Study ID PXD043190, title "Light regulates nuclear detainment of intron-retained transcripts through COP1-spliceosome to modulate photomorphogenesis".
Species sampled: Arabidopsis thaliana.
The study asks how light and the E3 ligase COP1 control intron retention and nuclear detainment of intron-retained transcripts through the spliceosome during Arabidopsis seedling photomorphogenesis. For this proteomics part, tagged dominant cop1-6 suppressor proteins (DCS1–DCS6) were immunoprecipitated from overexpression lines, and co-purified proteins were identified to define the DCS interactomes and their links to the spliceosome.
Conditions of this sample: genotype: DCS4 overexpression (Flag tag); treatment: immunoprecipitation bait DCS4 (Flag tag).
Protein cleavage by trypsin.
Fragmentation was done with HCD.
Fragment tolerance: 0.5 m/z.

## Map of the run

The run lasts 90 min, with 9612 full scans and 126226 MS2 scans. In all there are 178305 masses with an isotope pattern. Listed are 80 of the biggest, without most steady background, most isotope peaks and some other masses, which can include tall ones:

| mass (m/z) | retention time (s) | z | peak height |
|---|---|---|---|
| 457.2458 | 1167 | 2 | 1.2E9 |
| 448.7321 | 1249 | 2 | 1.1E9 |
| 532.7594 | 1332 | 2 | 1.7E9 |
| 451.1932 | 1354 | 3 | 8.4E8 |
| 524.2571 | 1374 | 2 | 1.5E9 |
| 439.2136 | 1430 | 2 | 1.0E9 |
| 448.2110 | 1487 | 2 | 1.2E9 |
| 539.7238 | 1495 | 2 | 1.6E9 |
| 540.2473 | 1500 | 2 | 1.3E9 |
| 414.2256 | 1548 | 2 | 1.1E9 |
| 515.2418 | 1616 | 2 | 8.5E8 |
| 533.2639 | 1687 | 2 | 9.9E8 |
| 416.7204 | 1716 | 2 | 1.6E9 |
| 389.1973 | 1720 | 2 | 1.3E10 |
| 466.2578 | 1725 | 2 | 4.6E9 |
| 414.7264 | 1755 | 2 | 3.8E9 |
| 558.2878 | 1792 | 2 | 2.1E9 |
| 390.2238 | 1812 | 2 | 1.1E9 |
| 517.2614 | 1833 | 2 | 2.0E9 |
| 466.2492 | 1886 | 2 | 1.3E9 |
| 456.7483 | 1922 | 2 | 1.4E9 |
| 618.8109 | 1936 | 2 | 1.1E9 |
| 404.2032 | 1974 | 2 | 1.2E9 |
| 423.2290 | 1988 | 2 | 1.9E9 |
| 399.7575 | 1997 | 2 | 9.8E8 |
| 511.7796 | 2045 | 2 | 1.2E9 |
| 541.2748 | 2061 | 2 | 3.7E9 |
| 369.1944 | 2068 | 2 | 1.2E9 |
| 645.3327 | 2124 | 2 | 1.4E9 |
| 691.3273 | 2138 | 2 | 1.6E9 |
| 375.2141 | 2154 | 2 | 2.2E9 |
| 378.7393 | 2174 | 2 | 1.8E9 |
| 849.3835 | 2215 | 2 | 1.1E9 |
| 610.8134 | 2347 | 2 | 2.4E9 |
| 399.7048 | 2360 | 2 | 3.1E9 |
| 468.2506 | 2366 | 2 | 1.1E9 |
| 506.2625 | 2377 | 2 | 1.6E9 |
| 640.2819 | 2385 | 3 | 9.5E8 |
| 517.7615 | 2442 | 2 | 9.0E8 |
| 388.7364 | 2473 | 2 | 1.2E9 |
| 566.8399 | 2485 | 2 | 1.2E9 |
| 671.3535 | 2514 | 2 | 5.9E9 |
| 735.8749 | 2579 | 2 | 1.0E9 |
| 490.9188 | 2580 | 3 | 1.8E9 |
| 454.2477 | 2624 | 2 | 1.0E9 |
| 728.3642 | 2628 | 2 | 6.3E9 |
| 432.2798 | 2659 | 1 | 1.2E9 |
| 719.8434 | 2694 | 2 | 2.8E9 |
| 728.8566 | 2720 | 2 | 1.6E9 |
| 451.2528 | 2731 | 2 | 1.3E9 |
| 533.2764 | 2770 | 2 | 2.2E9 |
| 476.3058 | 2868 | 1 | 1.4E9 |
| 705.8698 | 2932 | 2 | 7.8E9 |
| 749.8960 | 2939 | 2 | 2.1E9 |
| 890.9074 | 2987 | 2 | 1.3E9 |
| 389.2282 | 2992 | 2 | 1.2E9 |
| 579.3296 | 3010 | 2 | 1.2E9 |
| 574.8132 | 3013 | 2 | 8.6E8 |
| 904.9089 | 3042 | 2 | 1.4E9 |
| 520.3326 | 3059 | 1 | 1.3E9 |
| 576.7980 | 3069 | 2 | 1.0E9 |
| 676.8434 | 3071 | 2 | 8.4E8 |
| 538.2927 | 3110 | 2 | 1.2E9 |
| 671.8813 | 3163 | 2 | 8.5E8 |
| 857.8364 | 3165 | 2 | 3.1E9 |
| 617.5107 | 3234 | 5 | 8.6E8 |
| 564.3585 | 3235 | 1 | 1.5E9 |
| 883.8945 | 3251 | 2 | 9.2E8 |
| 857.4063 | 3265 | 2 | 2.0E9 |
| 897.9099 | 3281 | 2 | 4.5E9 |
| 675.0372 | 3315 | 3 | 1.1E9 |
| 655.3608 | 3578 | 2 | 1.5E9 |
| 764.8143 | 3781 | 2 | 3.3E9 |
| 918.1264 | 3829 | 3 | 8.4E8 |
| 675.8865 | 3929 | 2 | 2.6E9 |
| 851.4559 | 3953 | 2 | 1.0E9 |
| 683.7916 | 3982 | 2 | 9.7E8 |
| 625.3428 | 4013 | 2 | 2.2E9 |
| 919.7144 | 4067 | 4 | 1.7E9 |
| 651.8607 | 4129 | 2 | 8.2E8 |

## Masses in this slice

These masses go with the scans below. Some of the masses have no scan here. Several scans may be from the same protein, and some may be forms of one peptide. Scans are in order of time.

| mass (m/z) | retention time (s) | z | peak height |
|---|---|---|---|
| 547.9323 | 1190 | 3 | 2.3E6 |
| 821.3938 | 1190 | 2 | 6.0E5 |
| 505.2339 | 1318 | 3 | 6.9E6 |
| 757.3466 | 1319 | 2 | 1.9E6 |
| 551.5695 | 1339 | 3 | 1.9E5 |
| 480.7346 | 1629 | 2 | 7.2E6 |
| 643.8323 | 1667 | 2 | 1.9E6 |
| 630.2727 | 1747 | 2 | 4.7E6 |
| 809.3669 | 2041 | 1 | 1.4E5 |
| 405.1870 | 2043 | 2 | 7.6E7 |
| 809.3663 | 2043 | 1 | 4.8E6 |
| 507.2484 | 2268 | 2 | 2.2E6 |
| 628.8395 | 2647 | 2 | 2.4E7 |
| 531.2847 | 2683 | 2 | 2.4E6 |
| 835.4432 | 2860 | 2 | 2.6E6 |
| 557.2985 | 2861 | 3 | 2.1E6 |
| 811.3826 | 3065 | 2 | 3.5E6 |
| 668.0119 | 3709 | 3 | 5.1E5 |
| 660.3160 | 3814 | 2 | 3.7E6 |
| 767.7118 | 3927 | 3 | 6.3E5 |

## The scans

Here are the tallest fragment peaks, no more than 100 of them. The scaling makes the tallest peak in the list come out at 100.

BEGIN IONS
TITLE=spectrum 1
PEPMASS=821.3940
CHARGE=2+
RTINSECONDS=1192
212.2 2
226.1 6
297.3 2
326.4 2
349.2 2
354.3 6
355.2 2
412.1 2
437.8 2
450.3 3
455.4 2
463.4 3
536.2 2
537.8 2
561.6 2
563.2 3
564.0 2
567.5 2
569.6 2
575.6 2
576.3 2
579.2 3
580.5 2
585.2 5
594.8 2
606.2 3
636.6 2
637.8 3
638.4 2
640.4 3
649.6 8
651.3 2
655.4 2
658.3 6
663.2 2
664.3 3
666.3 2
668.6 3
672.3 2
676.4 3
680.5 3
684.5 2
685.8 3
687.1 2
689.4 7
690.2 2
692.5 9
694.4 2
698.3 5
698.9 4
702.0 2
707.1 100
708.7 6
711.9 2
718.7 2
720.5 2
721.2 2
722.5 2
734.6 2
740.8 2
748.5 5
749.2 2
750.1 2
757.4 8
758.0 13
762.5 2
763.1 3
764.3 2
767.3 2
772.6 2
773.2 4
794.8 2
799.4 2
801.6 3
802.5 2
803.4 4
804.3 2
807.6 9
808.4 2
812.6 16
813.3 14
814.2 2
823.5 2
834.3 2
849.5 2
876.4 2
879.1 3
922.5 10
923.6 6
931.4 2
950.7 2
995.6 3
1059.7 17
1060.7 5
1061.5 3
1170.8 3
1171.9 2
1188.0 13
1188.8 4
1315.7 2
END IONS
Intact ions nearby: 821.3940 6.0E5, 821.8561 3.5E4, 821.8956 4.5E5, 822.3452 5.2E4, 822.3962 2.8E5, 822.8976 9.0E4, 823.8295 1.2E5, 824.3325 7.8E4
Peptide call: KTPQQHDDELTSSR, 0.99
Source protein: Protein REDUCED CHLOROPLAST COVERAGE 1 (REC1, F4HS99)
Peak labels:
450.3 → y4+
455.4 → b4+
692.5 → y6+
707.1 → y12++
720.5 → b6+
807.6 → y7+
812.6 → prec-H2O++
813.3 → prec-NH3++
922.5 → y8+
923.6 → y8+ isotope
950.7 → b8+
1059.7 → y9+
1060.7 → y9+ isotope
1170.8 → y10-NH3+
1171.9 → y10-NH3+ isotope

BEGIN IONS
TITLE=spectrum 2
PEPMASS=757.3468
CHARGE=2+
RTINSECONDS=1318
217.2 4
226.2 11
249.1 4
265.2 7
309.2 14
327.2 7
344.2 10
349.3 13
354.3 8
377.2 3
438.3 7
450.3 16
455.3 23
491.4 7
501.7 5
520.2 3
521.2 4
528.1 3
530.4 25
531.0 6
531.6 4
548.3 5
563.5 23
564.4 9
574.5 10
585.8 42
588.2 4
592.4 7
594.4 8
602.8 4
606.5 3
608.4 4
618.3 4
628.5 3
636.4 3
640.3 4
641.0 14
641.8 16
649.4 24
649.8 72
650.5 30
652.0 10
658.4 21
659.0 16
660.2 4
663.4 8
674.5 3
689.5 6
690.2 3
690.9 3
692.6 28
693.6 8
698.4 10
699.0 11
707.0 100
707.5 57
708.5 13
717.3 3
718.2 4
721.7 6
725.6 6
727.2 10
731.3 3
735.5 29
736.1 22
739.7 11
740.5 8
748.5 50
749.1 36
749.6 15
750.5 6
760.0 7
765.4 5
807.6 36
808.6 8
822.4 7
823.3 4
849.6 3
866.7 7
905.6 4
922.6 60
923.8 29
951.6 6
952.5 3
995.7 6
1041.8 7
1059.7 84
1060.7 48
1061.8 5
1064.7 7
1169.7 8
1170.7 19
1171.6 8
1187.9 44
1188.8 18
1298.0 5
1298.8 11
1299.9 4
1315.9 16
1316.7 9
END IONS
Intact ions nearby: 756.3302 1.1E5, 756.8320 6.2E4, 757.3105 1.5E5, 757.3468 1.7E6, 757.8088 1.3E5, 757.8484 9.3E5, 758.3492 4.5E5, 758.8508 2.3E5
Compared with scan 1, the neutral mass is about 128.09 Da lighter. Recurring here: that scan's y4+, y6+, y7+, y8+, y9+ and y12++. Shifted by that mass: that scan's b4+ to 327.2 (b3+ here), b6+ to 592.4 (b5+ here), b8+ to 822.4 (b7+ here).
Peptide call: TPQQHDDELTSSR, 0.99
Source protein: Protein REDUCED CHLOROPLAST COVERAGE 1 (REC1, F4HS99)
Peak labels:
309.2 → b3-H2O+
327.2 → b3+
349.3 → y3+
438.3 → b4-NH3+
450.3 → y4+
455.3 → b4+
530.4 → y9++
563.5 → y5+
574.5 → b5-H2O+
592.4 → b5+
658.4 → y11++
674.5 → y6-H2O+
689.5 → b6-H2O+
692.6 → y6+
693.6 → y6+ isotope
707.0 → y12++
707.5 → b6+
708.5 → b6+ isotope
748.5 → prec-H2O++
807.6 → y7+
808.6 → y7+ isotope
822.4 → b7+
823.3 → b7+ isotope
905.6 → y8-NH3+
922.6 → y8+
923.8 → y8+ isotope
951.6 → b8+
952.5 → b8+ isotope
1059.7 → y9+
1060.7 → y9+ isotope
1064.7 → b9+
1169.7 → y10-H2O+
1170.7 → y10-NH3+
1171.6 → y10-NH3+ isotope
1187.9 → y10+
1188.8 → y10+ isotope
1298.8 → y11-NH3+
1299.9 → y11-NH3+ isotope
1315.9 → y11+
1316.7 → y11+ isotope

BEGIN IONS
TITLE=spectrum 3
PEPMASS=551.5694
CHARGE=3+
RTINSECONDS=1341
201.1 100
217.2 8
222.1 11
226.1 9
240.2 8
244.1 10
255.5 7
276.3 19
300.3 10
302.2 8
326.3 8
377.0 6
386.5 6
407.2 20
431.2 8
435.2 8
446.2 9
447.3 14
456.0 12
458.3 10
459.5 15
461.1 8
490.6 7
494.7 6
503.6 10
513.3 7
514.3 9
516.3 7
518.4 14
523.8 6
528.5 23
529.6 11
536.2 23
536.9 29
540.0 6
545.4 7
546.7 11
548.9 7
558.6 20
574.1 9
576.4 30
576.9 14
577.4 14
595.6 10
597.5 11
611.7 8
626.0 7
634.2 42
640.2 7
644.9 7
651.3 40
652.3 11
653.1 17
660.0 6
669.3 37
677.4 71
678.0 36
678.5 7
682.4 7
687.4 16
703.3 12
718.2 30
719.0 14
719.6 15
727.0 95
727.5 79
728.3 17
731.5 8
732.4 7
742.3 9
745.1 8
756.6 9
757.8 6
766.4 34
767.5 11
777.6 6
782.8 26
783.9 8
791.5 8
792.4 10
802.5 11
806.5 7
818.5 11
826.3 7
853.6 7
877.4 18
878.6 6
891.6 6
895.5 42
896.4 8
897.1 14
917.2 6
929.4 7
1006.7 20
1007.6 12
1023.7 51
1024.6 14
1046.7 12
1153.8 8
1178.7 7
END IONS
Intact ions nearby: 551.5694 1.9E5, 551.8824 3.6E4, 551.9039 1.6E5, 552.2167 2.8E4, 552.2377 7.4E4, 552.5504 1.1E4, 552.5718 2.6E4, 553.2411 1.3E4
Peptide call: AEVSDKQEDDEMEK, 0.99
Source protein: Protein REDUCED CHLOROPLAST COVERAGE 1 (REC1, F4HS99)
Peak labels:
201.1 → b2+
276.3 → y2+
300.3 → b3+
326.3 → y5++
407.2 → y3+
518.4 → y4-H2O+
536.2 → y4+
576.4 → y9++
634.2 → y10++
651.3 → y5+
652.3 → y5+ isotope
677.4 → y11++
727.0 → y12++
766.4 → y6+
767.5 → y6+ isotope
791.5 → y13++
895.5 → y7+
896.4 → y7+ isotope

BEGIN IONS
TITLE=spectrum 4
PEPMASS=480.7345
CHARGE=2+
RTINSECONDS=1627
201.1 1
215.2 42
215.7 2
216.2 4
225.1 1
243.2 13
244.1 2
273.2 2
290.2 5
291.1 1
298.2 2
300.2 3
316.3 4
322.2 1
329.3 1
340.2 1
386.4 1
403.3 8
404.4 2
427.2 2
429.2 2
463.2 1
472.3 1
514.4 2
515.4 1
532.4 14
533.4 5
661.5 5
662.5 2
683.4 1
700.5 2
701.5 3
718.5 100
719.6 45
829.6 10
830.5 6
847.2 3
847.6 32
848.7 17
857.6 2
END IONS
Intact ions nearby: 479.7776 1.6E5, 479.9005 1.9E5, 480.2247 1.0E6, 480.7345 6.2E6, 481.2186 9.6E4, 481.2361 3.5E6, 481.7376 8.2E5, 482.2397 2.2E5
Peptide call: LEGEEIDR, 0.99
Source protein: Protein REDUCED CHLOROPLAST COVERAGE 1 (REC1, F4HS99)
Peak labels:
215.2 → a2+
243.2 → b2+
290.2 → y2+
300.2 → b3+
403.3 → y3+
404.4 → y3+ isotope
514.4 → y4-H2O+
532.4 → y4+
533.4 → y4+ isotope
661.5 → y5+
662.5 → y5+ isotope
701.5 → y6-NH3+
718.5 → y6+
719.6 → y6+ isotope
829.6 → y7-H2O+
847.6 → y7+
848.7 → y7+ isotope

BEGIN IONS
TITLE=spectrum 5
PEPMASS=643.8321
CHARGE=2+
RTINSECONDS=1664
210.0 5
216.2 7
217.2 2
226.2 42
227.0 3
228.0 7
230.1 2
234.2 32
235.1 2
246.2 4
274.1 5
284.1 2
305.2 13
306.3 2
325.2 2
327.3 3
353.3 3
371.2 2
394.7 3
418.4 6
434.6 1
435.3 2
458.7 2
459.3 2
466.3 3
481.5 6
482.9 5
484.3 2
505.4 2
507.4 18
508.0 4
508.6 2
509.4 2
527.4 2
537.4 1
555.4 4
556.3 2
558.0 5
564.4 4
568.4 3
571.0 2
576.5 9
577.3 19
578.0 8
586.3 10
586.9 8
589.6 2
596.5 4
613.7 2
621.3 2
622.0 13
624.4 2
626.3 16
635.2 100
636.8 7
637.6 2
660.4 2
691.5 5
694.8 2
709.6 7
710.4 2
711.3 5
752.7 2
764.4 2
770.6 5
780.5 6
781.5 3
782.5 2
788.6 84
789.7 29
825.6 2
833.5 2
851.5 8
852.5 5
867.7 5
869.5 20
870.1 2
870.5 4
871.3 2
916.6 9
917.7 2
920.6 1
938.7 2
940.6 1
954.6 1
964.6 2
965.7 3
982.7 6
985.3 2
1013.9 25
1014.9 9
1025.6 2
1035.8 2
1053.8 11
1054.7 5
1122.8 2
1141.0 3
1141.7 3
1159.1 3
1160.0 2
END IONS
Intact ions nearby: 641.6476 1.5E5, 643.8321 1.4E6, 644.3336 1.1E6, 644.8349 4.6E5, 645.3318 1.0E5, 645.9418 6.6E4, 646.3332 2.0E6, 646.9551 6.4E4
Peptide call: N(+0.98)GTPKPDASIASK, 0.98
Source protein: Protein REDUCED CHLOROPLAST COVERAGE 1 (REC1, F4HS99)
Peak labels:
216.2 → y2-H2O+
234.2 → y2+
246.2 → a3+
305.2 → y3+
353.3 → b4-H2O+
418.4 → y4+
481.5 → b5-H2O+
507.4 → y10++
568.4 → a6+
576.5 → y6+
586.3 → y12++
596.5 → b6+
635.2 → prec-H2O++
691.5 → y7+
711.3 → b7+
770.6 → y8-H2O+
788.6 → y8+
789.7 → y8+ isotope
851.5 → b9-H2O+
869.5 → b9+
916.6 → y9+
917.7 → y9+ isotope
965.7 → b10-NH3+
982.7 → b10+
1013.9 → y10+
1014.9 → y10+ isotope
1053.8 → b11+
1054.7 → b11+ isotope

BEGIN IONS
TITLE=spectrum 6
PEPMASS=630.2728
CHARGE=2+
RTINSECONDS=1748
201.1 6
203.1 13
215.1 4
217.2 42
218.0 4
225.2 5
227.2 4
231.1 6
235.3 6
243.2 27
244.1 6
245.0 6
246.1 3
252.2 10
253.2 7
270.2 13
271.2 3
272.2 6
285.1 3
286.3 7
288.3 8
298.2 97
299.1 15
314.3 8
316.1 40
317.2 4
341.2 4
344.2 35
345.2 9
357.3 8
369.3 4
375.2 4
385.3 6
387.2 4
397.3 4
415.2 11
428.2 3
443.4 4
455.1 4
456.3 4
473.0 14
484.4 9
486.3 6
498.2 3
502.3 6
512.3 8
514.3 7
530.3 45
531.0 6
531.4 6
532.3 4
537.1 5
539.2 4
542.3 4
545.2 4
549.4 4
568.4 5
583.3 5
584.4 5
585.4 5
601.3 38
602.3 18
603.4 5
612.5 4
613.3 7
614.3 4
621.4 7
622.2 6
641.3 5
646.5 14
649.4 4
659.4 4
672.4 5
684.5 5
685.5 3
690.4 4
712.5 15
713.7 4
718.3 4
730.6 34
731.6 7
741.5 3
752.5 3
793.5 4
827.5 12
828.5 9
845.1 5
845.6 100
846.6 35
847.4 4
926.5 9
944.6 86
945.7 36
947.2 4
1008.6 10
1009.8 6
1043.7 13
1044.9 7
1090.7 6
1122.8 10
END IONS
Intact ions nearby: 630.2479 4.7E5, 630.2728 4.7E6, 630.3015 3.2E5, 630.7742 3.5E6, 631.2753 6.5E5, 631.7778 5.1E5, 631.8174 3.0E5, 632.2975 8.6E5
Peptide call: DTVVDEAGETSH, 0.99
Source protein: Protein REDUCED CHLOROPLAST COVERAGE 1 (REC1, F4HS99)
Peak labels:
217.2 → b2+
225.2 → y2-H2O+
243.2 → y2+
288.3 → a3+
298.2 → b3-H2O+
316.1 → b3+
344.2 → y3+
387.2 → a4+
397.3 → b4-H2O+
415.2 → b4+
473.0 → y9++ or y4+
502.3 → a5+
530.3 → y5+ or b5+
583.3 → y6-H2O+
601.3 → y6+
602.3 → y6+ isotope
641.3 → b6-H2O+
659.4 → b6+
712.5 → b7-H2O+ or y7-H2O+
730.6 → y7+ or b7+
827.5 → y8-H2O+
845.6 → y8+
846.6 → y8+ isotope
926.5 → y9-H2O+
944.6 → y9+
945.7 → y9+ isotope
1043.7 → y10+

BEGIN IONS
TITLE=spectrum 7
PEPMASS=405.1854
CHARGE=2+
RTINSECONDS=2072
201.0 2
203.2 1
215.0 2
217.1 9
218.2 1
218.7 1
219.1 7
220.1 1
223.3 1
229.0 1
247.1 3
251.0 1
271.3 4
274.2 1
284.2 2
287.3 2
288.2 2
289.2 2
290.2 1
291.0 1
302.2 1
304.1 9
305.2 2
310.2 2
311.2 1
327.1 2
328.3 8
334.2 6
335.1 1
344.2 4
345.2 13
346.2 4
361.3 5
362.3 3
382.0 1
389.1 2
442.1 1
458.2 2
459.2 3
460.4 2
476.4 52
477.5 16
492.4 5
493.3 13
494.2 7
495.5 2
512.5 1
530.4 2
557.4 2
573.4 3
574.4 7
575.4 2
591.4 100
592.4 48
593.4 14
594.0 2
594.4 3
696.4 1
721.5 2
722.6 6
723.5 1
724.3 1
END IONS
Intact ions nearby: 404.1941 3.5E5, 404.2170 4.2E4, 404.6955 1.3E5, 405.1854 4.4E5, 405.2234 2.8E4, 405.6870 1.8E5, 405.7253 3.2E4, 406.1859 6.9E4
Peptide call: SMDMGLR, 0.99
Source protein: Vacuolar protein sorting-associated protein 52 A (VPS52, Q94KD3) (or a close relative)
Peak labels:
219.1 → b2+
271.3 → y2-NH3+
328.3 → y3-NH3+
334.2 → b3+
345.2 → y3+
459.2 → y4-NH3+
476.4 → y4+
477.5 → y4+ isotope
573.4 → y5-H2O+
574.4 → y5-NH3+
575.4 → y5-NH3+ isotope
591.4 → y5+
592.4 → y5+ isotope

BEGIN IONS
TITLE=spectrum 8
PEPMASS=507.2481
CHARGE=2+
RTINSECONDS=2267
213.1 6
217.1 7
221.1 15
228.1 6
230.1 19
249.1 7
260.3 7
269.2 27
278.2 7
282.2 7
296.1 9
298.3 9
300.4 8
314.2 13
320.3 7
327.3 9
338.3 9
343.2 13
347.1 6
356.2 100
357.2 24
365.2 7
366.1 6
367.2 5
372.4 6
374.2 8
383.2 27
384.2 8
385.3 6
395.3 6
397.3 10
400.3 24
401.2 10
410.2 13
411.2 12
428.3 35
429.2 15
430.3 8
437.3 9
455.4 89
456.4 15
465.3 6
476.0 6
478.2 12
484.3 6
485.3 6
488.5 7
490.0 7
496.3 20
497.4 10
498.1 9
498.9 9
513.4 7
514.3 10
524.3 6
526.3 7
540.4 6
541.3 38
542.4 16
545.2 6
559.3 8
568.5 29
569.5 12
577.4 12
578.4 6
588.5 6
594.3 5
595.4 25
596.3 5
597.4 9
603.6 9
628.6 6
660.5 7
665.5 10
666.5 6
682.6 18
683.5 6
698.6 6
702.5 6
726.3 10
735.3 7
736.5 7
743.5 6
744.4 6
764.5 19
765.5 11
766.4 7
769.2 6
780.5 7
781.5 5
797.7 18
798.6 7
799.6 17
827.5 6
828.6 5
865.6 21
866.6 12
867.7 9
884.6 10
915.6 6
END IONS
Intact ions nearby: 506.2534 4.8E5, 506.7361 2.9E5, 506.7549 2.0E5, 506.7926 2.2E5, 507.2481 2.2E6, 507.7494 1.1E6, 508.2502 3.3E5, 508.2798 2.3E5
Peptide call: ESDNLVSLH, 0.99
Source protein: Vacuolar protein sorting-associated protein 52 A (VPS52, Q94KD3)
Peak labels:
217.1 → b2+
269.2 → y2+
314.2 → b3-H2O+
338.3 → y3-H2O+
356.2 → y3+
357.2 → y3+ isotope
428.3 → b4-H2O+
455.4 → y4+
456.4 → y4+ isotope
541.3 → b5-H2O+
542.4 → b5-H2O+ isotope
559.3 → b5+
568.5 → y5+
569.5 → y5+ isotope
665.5 → y6-NH3+
666.5 → y6-NH3+ isotope
682.6 → y6+
683.5 → y6+ isotope
780.5 → y7-NH3+
797.7 → y7+
798.6 → y7+ isotope
884.6 → y8+

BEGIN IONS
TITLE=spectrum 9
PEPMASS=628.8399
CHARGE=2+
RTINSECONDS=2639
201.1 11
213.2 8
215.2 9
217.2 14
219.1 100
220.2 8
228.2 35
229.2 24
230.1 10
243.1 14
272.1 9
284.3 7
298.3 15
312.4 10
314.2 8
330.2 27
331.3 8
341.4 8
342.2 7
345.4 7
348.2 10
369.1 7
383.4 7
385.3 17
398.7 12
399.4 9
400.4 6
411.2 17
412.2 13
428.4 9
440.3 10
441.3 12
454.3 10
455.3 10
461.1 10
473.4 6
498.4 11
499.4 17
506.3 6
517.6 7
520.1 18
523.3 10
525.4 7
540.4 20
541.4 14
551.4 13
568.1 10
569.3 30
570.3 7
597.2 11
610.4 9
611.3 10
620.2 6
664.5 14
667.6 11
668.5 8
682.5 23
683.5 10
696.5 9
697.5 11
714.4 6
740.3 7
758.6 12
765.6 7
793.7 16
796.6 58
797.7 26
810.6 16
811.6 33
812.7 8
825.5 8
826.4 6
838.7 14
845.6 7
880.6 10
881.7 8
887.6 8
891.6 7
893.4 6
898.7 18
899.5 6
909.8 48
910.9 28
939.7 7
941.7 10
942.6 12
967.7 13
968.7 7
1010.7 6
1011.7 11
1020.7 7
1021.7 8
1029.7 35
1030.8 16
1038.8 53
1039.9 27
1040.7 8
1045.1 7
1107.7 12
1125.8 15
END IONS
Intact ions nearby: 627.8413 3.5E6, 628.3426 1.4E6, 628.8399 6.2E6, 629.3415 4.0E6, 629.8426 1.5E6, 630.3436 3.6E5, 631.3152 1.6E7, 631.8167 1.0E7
Peptide call: VKPSSPAELESL, 0.99
Source protein: Glycine cleavage system H protein 1, mitochondrial (GDH1, P25855)
Peak labels:
219.1 → y2+
228.2 → b2+
348.2 → y3+
499.4 → b5+
620.2 → prec-H2O++
667.6 → b7+
758.6 → y7+
796.6 → b8+
797.7 → b8+ isotope
845.6 → y8+
891.6 → b9-H2O+
909.8 → b9+
910.9 → b9+ isotope
1010.7 → a10+
1011.7 → y10-H2O+
1020.7 → b10-H2O+
1021.7 → b10-NH3+
1029.7 → y10+
1030.8 → y10+ isotope
1038.8 → b10+
1039.9 → b10+ isotope
1107.7 → b11-H2O+
1125.8 → b11+

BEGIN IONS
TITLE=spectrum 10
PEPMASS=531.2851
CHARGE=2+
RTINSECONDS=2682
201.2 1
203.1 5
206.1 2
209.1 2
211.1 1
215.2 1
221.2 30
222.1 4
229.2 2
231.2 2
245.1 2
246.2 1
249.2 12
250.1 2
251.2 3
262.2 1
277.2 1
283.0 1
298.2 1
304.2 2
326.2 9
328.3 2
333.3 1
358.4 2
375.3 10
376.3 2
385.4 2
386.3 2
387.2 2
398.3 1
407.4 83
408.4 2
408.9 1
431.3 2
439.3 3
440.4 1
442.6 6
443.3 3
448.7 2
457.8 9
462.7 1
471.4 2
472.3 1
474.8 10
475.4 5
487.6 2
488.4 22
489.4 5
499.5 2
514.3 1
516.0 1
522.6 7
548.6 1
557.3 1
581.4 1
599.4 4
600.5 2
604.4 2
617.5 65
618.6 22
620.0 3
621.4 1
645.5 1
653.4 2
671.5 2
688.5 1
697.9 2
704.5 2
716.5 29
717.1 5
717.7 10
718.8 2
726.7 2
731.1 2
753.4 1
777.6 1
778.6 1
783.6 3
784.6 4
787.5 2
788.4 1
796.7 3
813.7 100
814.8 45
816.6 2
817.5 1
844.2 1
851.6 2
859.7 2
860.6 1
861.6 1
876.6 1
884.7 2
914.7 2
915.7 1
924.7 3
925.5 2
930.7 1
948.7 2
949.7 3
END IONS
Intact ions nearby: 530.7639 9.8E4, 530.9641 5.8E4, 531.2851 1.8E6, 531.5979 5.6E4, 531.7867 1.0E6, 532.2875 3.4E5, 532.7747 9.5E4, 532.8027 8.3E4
Peptide call: FTPVELAER, 0.95
Source protein: Chloride channel protein CLC-a (CLC-A, P92941)
Peak labels:
221.2 → a2+
249.2 → b2+
375.3 → y3+
376.3 → y3+ isotope
407.4 → y7++
457.8 → y8++
488.4 → y4+
489.4 → y4+ isotope
522.6 → prec-H2O++
599.4 → y5-H2O+
600.5 → y5-H2O+ isotope
617.5 → y5+
618.6 → y5+ isotope
716.5 → y6+
813.7 → y7+
814.8 → y7+ isotope
859.7 → a8+
914.7 → y8+
915.7 → y8+ isotope

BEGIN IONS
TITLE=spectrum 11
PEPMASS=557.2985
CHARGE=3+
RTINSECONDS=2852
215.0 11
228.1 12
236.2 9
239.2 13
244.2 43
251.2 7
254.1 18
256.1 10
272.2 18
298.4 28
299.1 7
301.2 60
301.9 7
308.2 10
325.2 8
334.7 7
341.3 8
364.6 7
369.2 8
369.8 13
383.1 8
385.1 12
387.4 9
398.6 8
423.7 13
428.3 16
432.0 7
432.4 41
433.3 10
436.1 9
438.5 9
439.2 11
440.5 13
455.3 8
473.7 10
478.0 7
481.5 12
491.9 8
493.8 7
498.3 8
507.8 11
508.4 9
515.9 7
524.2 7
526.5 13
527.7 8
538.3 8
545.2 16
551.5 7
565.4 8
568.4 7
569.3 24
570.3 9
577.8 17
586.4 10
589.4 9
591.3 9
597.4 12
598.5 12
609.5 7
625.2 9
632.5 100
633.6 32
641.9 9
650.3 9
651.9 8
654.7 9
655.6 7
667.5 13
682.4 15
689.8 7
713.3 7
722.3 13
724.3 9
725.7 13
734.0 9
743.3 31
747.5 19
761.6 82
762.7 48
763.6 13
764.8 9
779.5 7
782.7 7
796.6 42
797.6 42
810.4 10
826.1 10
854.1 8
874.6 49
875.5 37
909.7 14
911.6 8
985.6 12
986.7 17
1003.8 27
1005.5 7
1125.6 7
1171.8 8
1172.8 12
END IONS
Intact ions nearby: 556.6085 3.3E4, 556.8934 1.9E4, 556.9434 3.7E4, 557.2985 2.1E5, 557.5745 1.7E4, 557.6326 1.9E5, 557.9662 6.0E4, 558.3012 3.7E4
Against scan 9, the neutral mass is about 413.21 Da heavier. The peaks in common include scan 9's b2+, b7+, b8+, b9+ and b11+. Shifted by that mass: that scan's y2+ to 632.5 (y6+ here), y3+ to 761.6 (y7+ here), y7+ to 1171.8 (y11+ here).
Peptide call: VKPSSPAELESLMGPK, 0.99
Source protein: Glycine cleavage system H protein 1, mitochondrial (GDH1, P25855)
Peak labels:
228.1 → b2+
244.2 → y2+
299.1 → b6++
301.2 → y3+
432.4 → y4+
433.3 → y4+ isotope
481.5 → b5-H2O+
551.5 → prec-H2O+++
586.4 → y11++
632.5 → y6+
633.6 → y6+ isotope
667.5 → b7+
722.3 → y14++
761.6 → y7+
779.5 → b8-NH3+
796.6 → b8+
874.6 → y8+
909.7 → b9+
1003.8 → y9+
1125.6 → b11+
1171.8 → y11+

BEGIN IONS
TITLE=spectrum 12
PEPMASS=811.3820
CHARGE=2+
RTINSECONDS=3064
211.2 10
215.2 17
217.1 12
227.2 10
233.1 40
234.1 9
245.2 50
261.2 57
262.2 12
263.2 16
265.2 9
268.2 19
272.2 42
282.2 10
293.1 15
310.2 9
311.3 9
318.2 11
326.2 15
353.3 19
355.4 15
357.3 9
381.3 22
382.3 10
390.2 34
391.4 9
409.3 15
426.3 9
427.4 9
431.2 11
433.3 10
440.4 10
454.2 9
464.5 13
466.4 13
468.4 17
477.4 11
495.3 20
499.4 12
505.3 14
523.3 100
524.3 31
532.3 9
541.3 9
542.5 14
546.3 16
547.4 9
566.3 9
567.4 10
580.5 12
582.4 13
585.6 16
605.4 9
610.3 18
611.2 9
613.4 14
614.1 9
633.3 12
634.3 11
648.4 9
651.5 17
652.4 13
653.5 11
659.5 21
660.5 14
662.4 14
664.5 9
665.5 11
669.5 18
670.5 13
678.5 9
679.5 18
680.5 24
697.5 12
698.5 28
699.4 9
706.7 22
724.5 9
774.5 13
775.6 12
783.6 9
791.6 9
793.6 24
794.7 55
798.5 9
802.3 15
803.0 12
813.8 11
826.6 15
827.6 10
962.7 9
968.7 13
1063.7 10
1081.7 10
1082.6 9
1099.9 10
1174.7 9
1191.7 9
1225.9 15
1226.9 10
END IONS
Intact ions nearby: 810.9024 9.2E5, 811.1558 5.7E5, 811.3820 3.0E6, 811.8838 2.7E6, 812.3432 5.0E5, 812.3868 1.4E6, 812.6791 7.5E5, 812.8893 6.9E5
Peptide call: LTESPGLINSSPYED, 0.99
Source protein: Glycine cleavage system H protein 1, mitochondrial (GDH1, P25855) (or a close relative)
Peak labels:
215.2 → b2+
245.2 → y2-H2O+
263.2 → y2+
326.2 → b3-H2O+
426.3 → y3+
431.2 → b4+
505.3 → y4-H2O+
523.3 → y4+
524.3 → y4+ isotope
567.4 → b6-H2O+
610.3 → y5+
611.2 → y5+ isotope
698.5 → b7+
699.4 → b7+ isotope
1081.7 → b11-H2O+
1191.7 → y11+

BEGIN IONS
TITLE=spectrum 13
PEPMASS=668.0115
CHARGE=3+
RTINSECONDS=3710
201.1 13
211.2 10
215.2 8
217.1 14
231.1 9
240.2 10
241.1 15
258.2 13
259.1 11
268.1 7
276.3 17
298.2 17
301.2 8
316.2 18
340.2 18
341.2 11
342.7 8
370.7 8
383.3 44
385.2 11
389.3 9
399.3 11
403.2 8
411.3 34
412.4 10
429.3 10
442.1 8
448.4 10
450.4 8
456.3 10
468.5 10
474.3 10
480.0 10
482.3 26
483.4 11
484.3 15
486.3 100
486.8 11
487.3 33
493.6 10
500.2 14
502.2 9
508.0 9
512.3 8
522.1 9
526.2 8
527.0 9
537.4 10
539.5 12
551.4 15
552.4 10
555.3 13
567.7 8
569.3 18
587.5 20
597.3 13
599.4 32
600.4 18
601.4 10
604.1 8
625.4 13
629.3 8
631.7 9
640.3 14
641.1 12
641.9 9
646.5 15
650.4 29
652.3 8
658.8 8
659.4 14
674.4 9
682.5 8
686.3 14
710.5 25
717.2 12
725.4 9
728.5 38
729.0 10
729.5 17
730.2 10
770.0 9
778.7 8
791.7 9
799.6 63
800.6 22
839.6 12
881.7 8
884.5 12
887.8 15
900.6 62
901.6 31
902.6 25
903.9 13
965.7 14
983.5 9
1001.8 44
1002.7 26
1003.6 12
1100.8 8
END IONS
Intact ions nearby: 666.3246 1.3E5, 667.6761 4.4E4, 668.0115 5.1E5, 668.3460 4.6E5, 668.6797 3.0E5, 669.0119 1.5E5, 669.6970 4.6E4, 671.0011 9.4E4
Peptide call: EEGLASVTDVTTAELPLEK, 0.99
Source protein: ER membrane protein complex subunit 1 (AT9943_LOCUS18901, A0A7G2FBW7)
Peak labels:
258.2 → y2-H2O+
276.3 → y2+
316.2 → b3+
389.3 → y3+
411.3 → b4-H2O+
412.4 → b4-H2O+ isotope
429.3 → b4+
482.3 → b5-H2O+
483.4 → b5-H2O+ isotope
486.3 → y4+
569.3 → b6-H2O+
587.5 → b6+
599.4 → y5+
710.5 → y6-H2O+
728.5 → y6+
799.6 → y7+
800.6 → y7+ isotope
900.6 → y8+
901.6 → y8+ isotope
1001.8 → y9+
1002.7 → y9+ isotope

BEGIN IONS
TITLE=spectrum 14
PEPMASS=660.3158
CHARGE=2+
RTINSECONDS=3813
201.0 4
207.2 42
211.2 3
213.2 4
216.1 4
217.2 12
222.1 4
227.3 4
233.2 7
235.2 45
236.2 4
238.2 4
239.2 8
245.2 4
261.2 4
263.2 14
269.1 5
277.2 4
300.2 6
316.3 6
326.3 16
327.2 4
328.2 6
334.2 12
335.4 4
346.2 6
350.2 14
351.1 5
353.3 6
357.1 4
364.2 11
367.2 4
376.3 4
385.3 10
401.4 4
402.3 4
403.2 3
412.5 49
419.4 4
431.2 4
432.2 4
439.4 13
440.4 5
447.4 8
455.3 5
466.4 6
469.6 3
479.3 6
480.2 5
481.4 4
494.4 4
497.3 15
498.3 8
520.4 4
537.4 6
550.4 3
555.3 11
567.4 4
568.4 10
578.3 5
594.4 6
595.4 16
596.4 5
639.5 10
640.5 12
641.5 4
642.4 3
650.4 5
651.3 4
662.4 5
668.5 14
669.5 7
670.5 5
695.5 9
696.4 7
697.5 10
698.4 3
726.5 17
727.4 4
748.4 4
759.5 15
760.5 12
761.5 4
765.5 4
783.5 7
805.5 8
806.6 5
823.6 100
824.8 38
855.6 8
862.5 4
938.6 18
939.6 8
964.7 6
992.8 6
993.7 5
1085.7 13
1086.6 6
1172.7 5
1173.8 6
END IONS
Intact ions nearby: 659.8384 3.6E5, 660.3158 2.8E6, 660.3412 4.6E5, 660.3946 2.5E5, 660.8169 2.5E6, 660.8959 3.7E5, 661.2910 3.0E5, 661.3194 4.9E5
Peptide call: FSFDPSAELGLH, 0.99
Source protein: NADH-cytochrome b5 reductase-like protein (CBR2, P83291)
Peak labels:
207.2 → a2+
217.2 → b2-H2O+
235.2 → b2+
326.3 → y3+
364.2 → b3-H2O+ or y7++
412.5 → y8++
439.4 → y4+
479.3 → b4-H2O+
497.3 → b4+
550.4 → y5-H2O+
568.4 → y5+
594.4 → b5+
639.5 → y6+
726.5 → y7+
727.4 → y7+ isotope
805.5 → y8-H2O+
806.6 → y8-H2O+ isotope
823.6 → y8+
824.8 → y8+ isotope
938.6 → y9+
939.6 → y9+ isotope
1085.7 → y10+
1086.6 → y10+ isotope
1172.7 → y11+

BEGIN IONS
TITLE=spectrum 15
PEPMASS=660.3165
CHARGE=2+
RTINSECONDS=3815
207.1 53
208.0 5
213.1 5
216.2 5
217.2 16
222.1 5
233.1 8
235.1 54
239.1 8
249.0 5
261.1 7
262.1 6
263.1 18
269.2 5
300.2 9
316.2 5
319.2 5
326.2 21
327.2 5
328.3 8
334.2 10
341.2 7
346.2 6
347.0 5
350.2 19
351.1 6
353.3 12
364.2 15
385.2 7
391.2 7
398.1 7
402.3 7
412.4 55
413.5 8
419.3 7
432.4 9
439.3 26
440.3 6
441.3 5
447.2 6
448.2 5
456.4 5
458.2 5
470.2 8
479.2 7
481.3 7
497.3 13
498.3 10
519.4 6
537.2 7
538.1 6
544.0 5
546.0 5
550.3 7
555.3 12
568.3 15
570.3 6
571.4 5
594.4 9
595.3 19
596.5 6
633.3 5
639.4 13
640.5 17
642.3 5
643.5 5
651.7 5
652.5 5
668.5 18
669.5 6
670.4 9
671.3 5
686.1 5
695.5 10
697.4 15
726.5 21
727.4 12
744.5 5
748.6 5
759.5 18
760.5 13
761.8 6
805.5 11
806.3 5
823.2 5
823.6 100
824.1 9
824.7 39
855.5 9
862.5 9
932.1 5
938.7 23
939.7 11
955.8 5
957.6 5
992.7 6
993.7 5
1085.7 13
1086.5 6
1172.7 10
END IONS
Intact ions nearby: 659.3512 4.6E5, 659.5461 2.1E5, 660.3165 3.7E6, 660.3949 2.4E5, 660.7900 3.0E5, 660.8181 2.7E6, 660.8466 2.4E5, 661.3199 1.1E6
Same precursor as scan 14 and at about the same time. The peaks in common include scan 14's y5+, y6+, y7+, y8+, y8++, y9+, y10+ and y11+.
Peptide call: FSFDPSAELGLH, 0.99
Source protein: NADH-cytochrome b5 reductase-like protein (CBR2, P83291)
Peak labels:
207.1 → a2+
217.2 → b2-H2O+
235.1 → b2+
269.2 → y2+
326.2 → y3+
364.2 → b3-H2O+
412.4 → y8++
439.3 → y4+
440.3 → y4+ isotope
479.2 → b4-H2O+
497.3 → b4+
568.3 → y5+
594.4 → b5+
639.4 → y6+
726.5 → y7+
727.4 → y7+ isotope
805.5 → y8-H2O+
806.3 → y8-H2O+ isotope
823.6 → y8+
938.7 → y9+
939.7 → y9+ isotope
1085.7 → y10+
1086.5 → y10+ isotope
1172.7 → y11+

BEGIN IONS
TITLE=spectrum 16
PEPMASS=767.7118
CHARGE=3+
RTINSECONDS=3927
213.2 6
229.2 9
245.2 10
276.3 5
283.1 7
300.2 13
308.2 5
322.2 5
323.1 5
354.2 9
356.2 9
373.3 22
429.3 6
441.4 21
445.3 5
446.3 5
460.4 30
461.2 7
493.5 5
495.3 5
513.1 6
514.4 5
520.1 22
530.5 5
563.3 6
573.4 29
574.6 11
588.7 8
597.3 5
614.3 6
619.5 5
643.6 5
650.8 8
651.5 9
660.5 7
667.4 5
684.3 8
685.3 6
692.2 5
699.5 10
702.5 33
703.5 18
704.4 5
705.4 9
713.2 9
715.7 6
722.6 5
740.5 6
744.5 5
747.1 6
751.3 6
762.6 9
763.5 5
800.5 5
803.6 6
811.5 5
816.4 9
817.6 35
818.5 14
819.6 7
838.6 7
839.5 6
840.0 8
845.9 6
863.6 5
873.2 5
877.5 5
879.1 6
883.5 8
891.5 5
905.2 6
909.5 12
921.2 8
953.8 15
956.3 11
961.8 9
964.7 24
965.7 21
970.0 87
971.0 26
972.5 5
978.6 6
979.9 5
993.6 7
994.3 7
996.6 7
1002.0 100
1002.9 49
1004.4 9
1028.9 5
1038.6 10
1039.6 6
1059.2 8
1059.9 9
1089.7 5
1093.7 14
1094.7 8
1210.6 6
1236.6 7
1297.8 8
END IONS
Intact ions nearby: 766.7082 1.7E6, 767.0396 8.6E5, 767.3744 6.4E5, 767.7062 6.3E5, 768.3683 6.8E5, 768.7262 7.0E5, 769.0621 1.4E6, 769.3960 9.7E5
Peptide call: AIDPPLHM(+15.99)LGFEFDELSPTR, 0.99
Source protein: 1,4-dihydroxy-2-naphthoyl-CoA thioesterase 1 (DHNAT1, Q9SX65)
Peak labels:
276.3 → y2+
300.2 → b3+
356.2 → y3-NH3+
373.3 → y3+
460.4 → y4+
461.2 → y4+ isotope
573.4 → y5+
574.6 → y5+ isotope
702.5 → y6+
703.5 → y6+ isotope
744.5 → b7+
817.6 → y7+
818.5 → y7+ isotope
891.5 → b8+
956.3 → b17-H2O++
964.7 → y8+
1059.2 → y18++
1093.7 → y9+
1094.7 → y9+ isotope
1297.8 → y11+

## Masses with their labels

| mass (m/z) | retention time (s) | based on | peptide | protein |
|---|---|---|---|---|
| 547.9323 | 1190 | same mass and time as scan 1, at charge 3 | KTPQQHDDELTSSR | REC1 |
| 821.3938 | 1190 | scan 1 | KTPQQHDDELTSSR | REC1 |
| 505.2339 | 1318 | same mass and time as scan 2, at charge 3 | TPQQHDDELTSSR | REC1 |
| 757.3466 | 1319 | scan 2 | TPQQHDDELTSSR | REC1 |
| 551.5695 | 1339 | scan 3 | AEVSDKQEDDEMEK | REC1 |
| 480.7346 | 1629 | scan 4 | LEGEEIDR | REC1 |
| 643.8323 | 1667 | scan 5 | N(+0.98)GTPKPDASIASK | REC1 |
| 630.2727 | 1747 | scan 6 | DTVVDEAGETSH | REC1 |
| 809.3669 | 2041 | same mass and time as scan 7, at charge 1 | SMDMGLR | VPS52 (or a close relative) |
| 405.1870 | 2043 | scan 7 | SMDMGLR | VPS52 (or a close relative) |
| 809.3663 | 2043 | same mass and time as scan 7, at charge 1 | SMDMGLR | VPS52 (or a close relative) |
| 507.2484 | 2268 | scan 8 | ESDNLVSLH | VPS52 |
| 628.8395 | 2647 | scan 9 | VKPSSPAELESL | GDH1 |
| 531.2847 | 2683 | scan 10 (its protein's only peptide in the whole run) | FTPVELAER | CLC-A (rests on one peptide) |
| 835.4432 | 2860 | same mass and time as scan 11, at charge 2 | VKPSSPAELESLMGPK | GDH1 |
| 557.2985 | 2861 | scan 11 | VKPSSPAELESLMGPK | GDH1 |
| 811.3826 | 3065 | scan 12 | LTESPGLINSSPYED | GDH1 (or a close relative) |
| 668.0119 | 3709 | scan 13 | EEGLASVTDVTTAELPLEK | ER membrane protein complex subunit 1 (A0A7G2FBW7) |
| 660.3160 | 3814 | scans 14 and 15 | FSFDPSAELGLH | CBR2 |
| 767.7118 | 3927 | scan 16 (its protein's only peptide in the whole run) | AIDPPLHM(+15.99)LGFEFDELSPTR | DHNAT1 (rests on one peptide) |

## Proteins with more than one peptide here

- Scans 1, 2, 3, 4, 5 and 6: 6 peptides of Protein REDUCED CHLOROPLAST COVERAGE 1 (REC1, F4HS99). These scans cover residues 158-169, 512-525, 539-546, 1112-1124 and 1421-1434 of its 1797 residues.
- Scans 7 and 8: 2 peptides of Vacuolar protein sorting-associated protein 52 A (VPS52, Q94KD3). These scans cover residues 97-105 and 143-149 of its 707 residues. 1 of the peptides could also come from a close relative.
- Scans 9, 11 and 12: 3 peptides of Glycine cleavage system H protein 1, mitochondrial (GDH1, P25855). These scans cover residues 117-131 and 137-152 of its 165 residues. 1 of the peptides could also come from a close relative.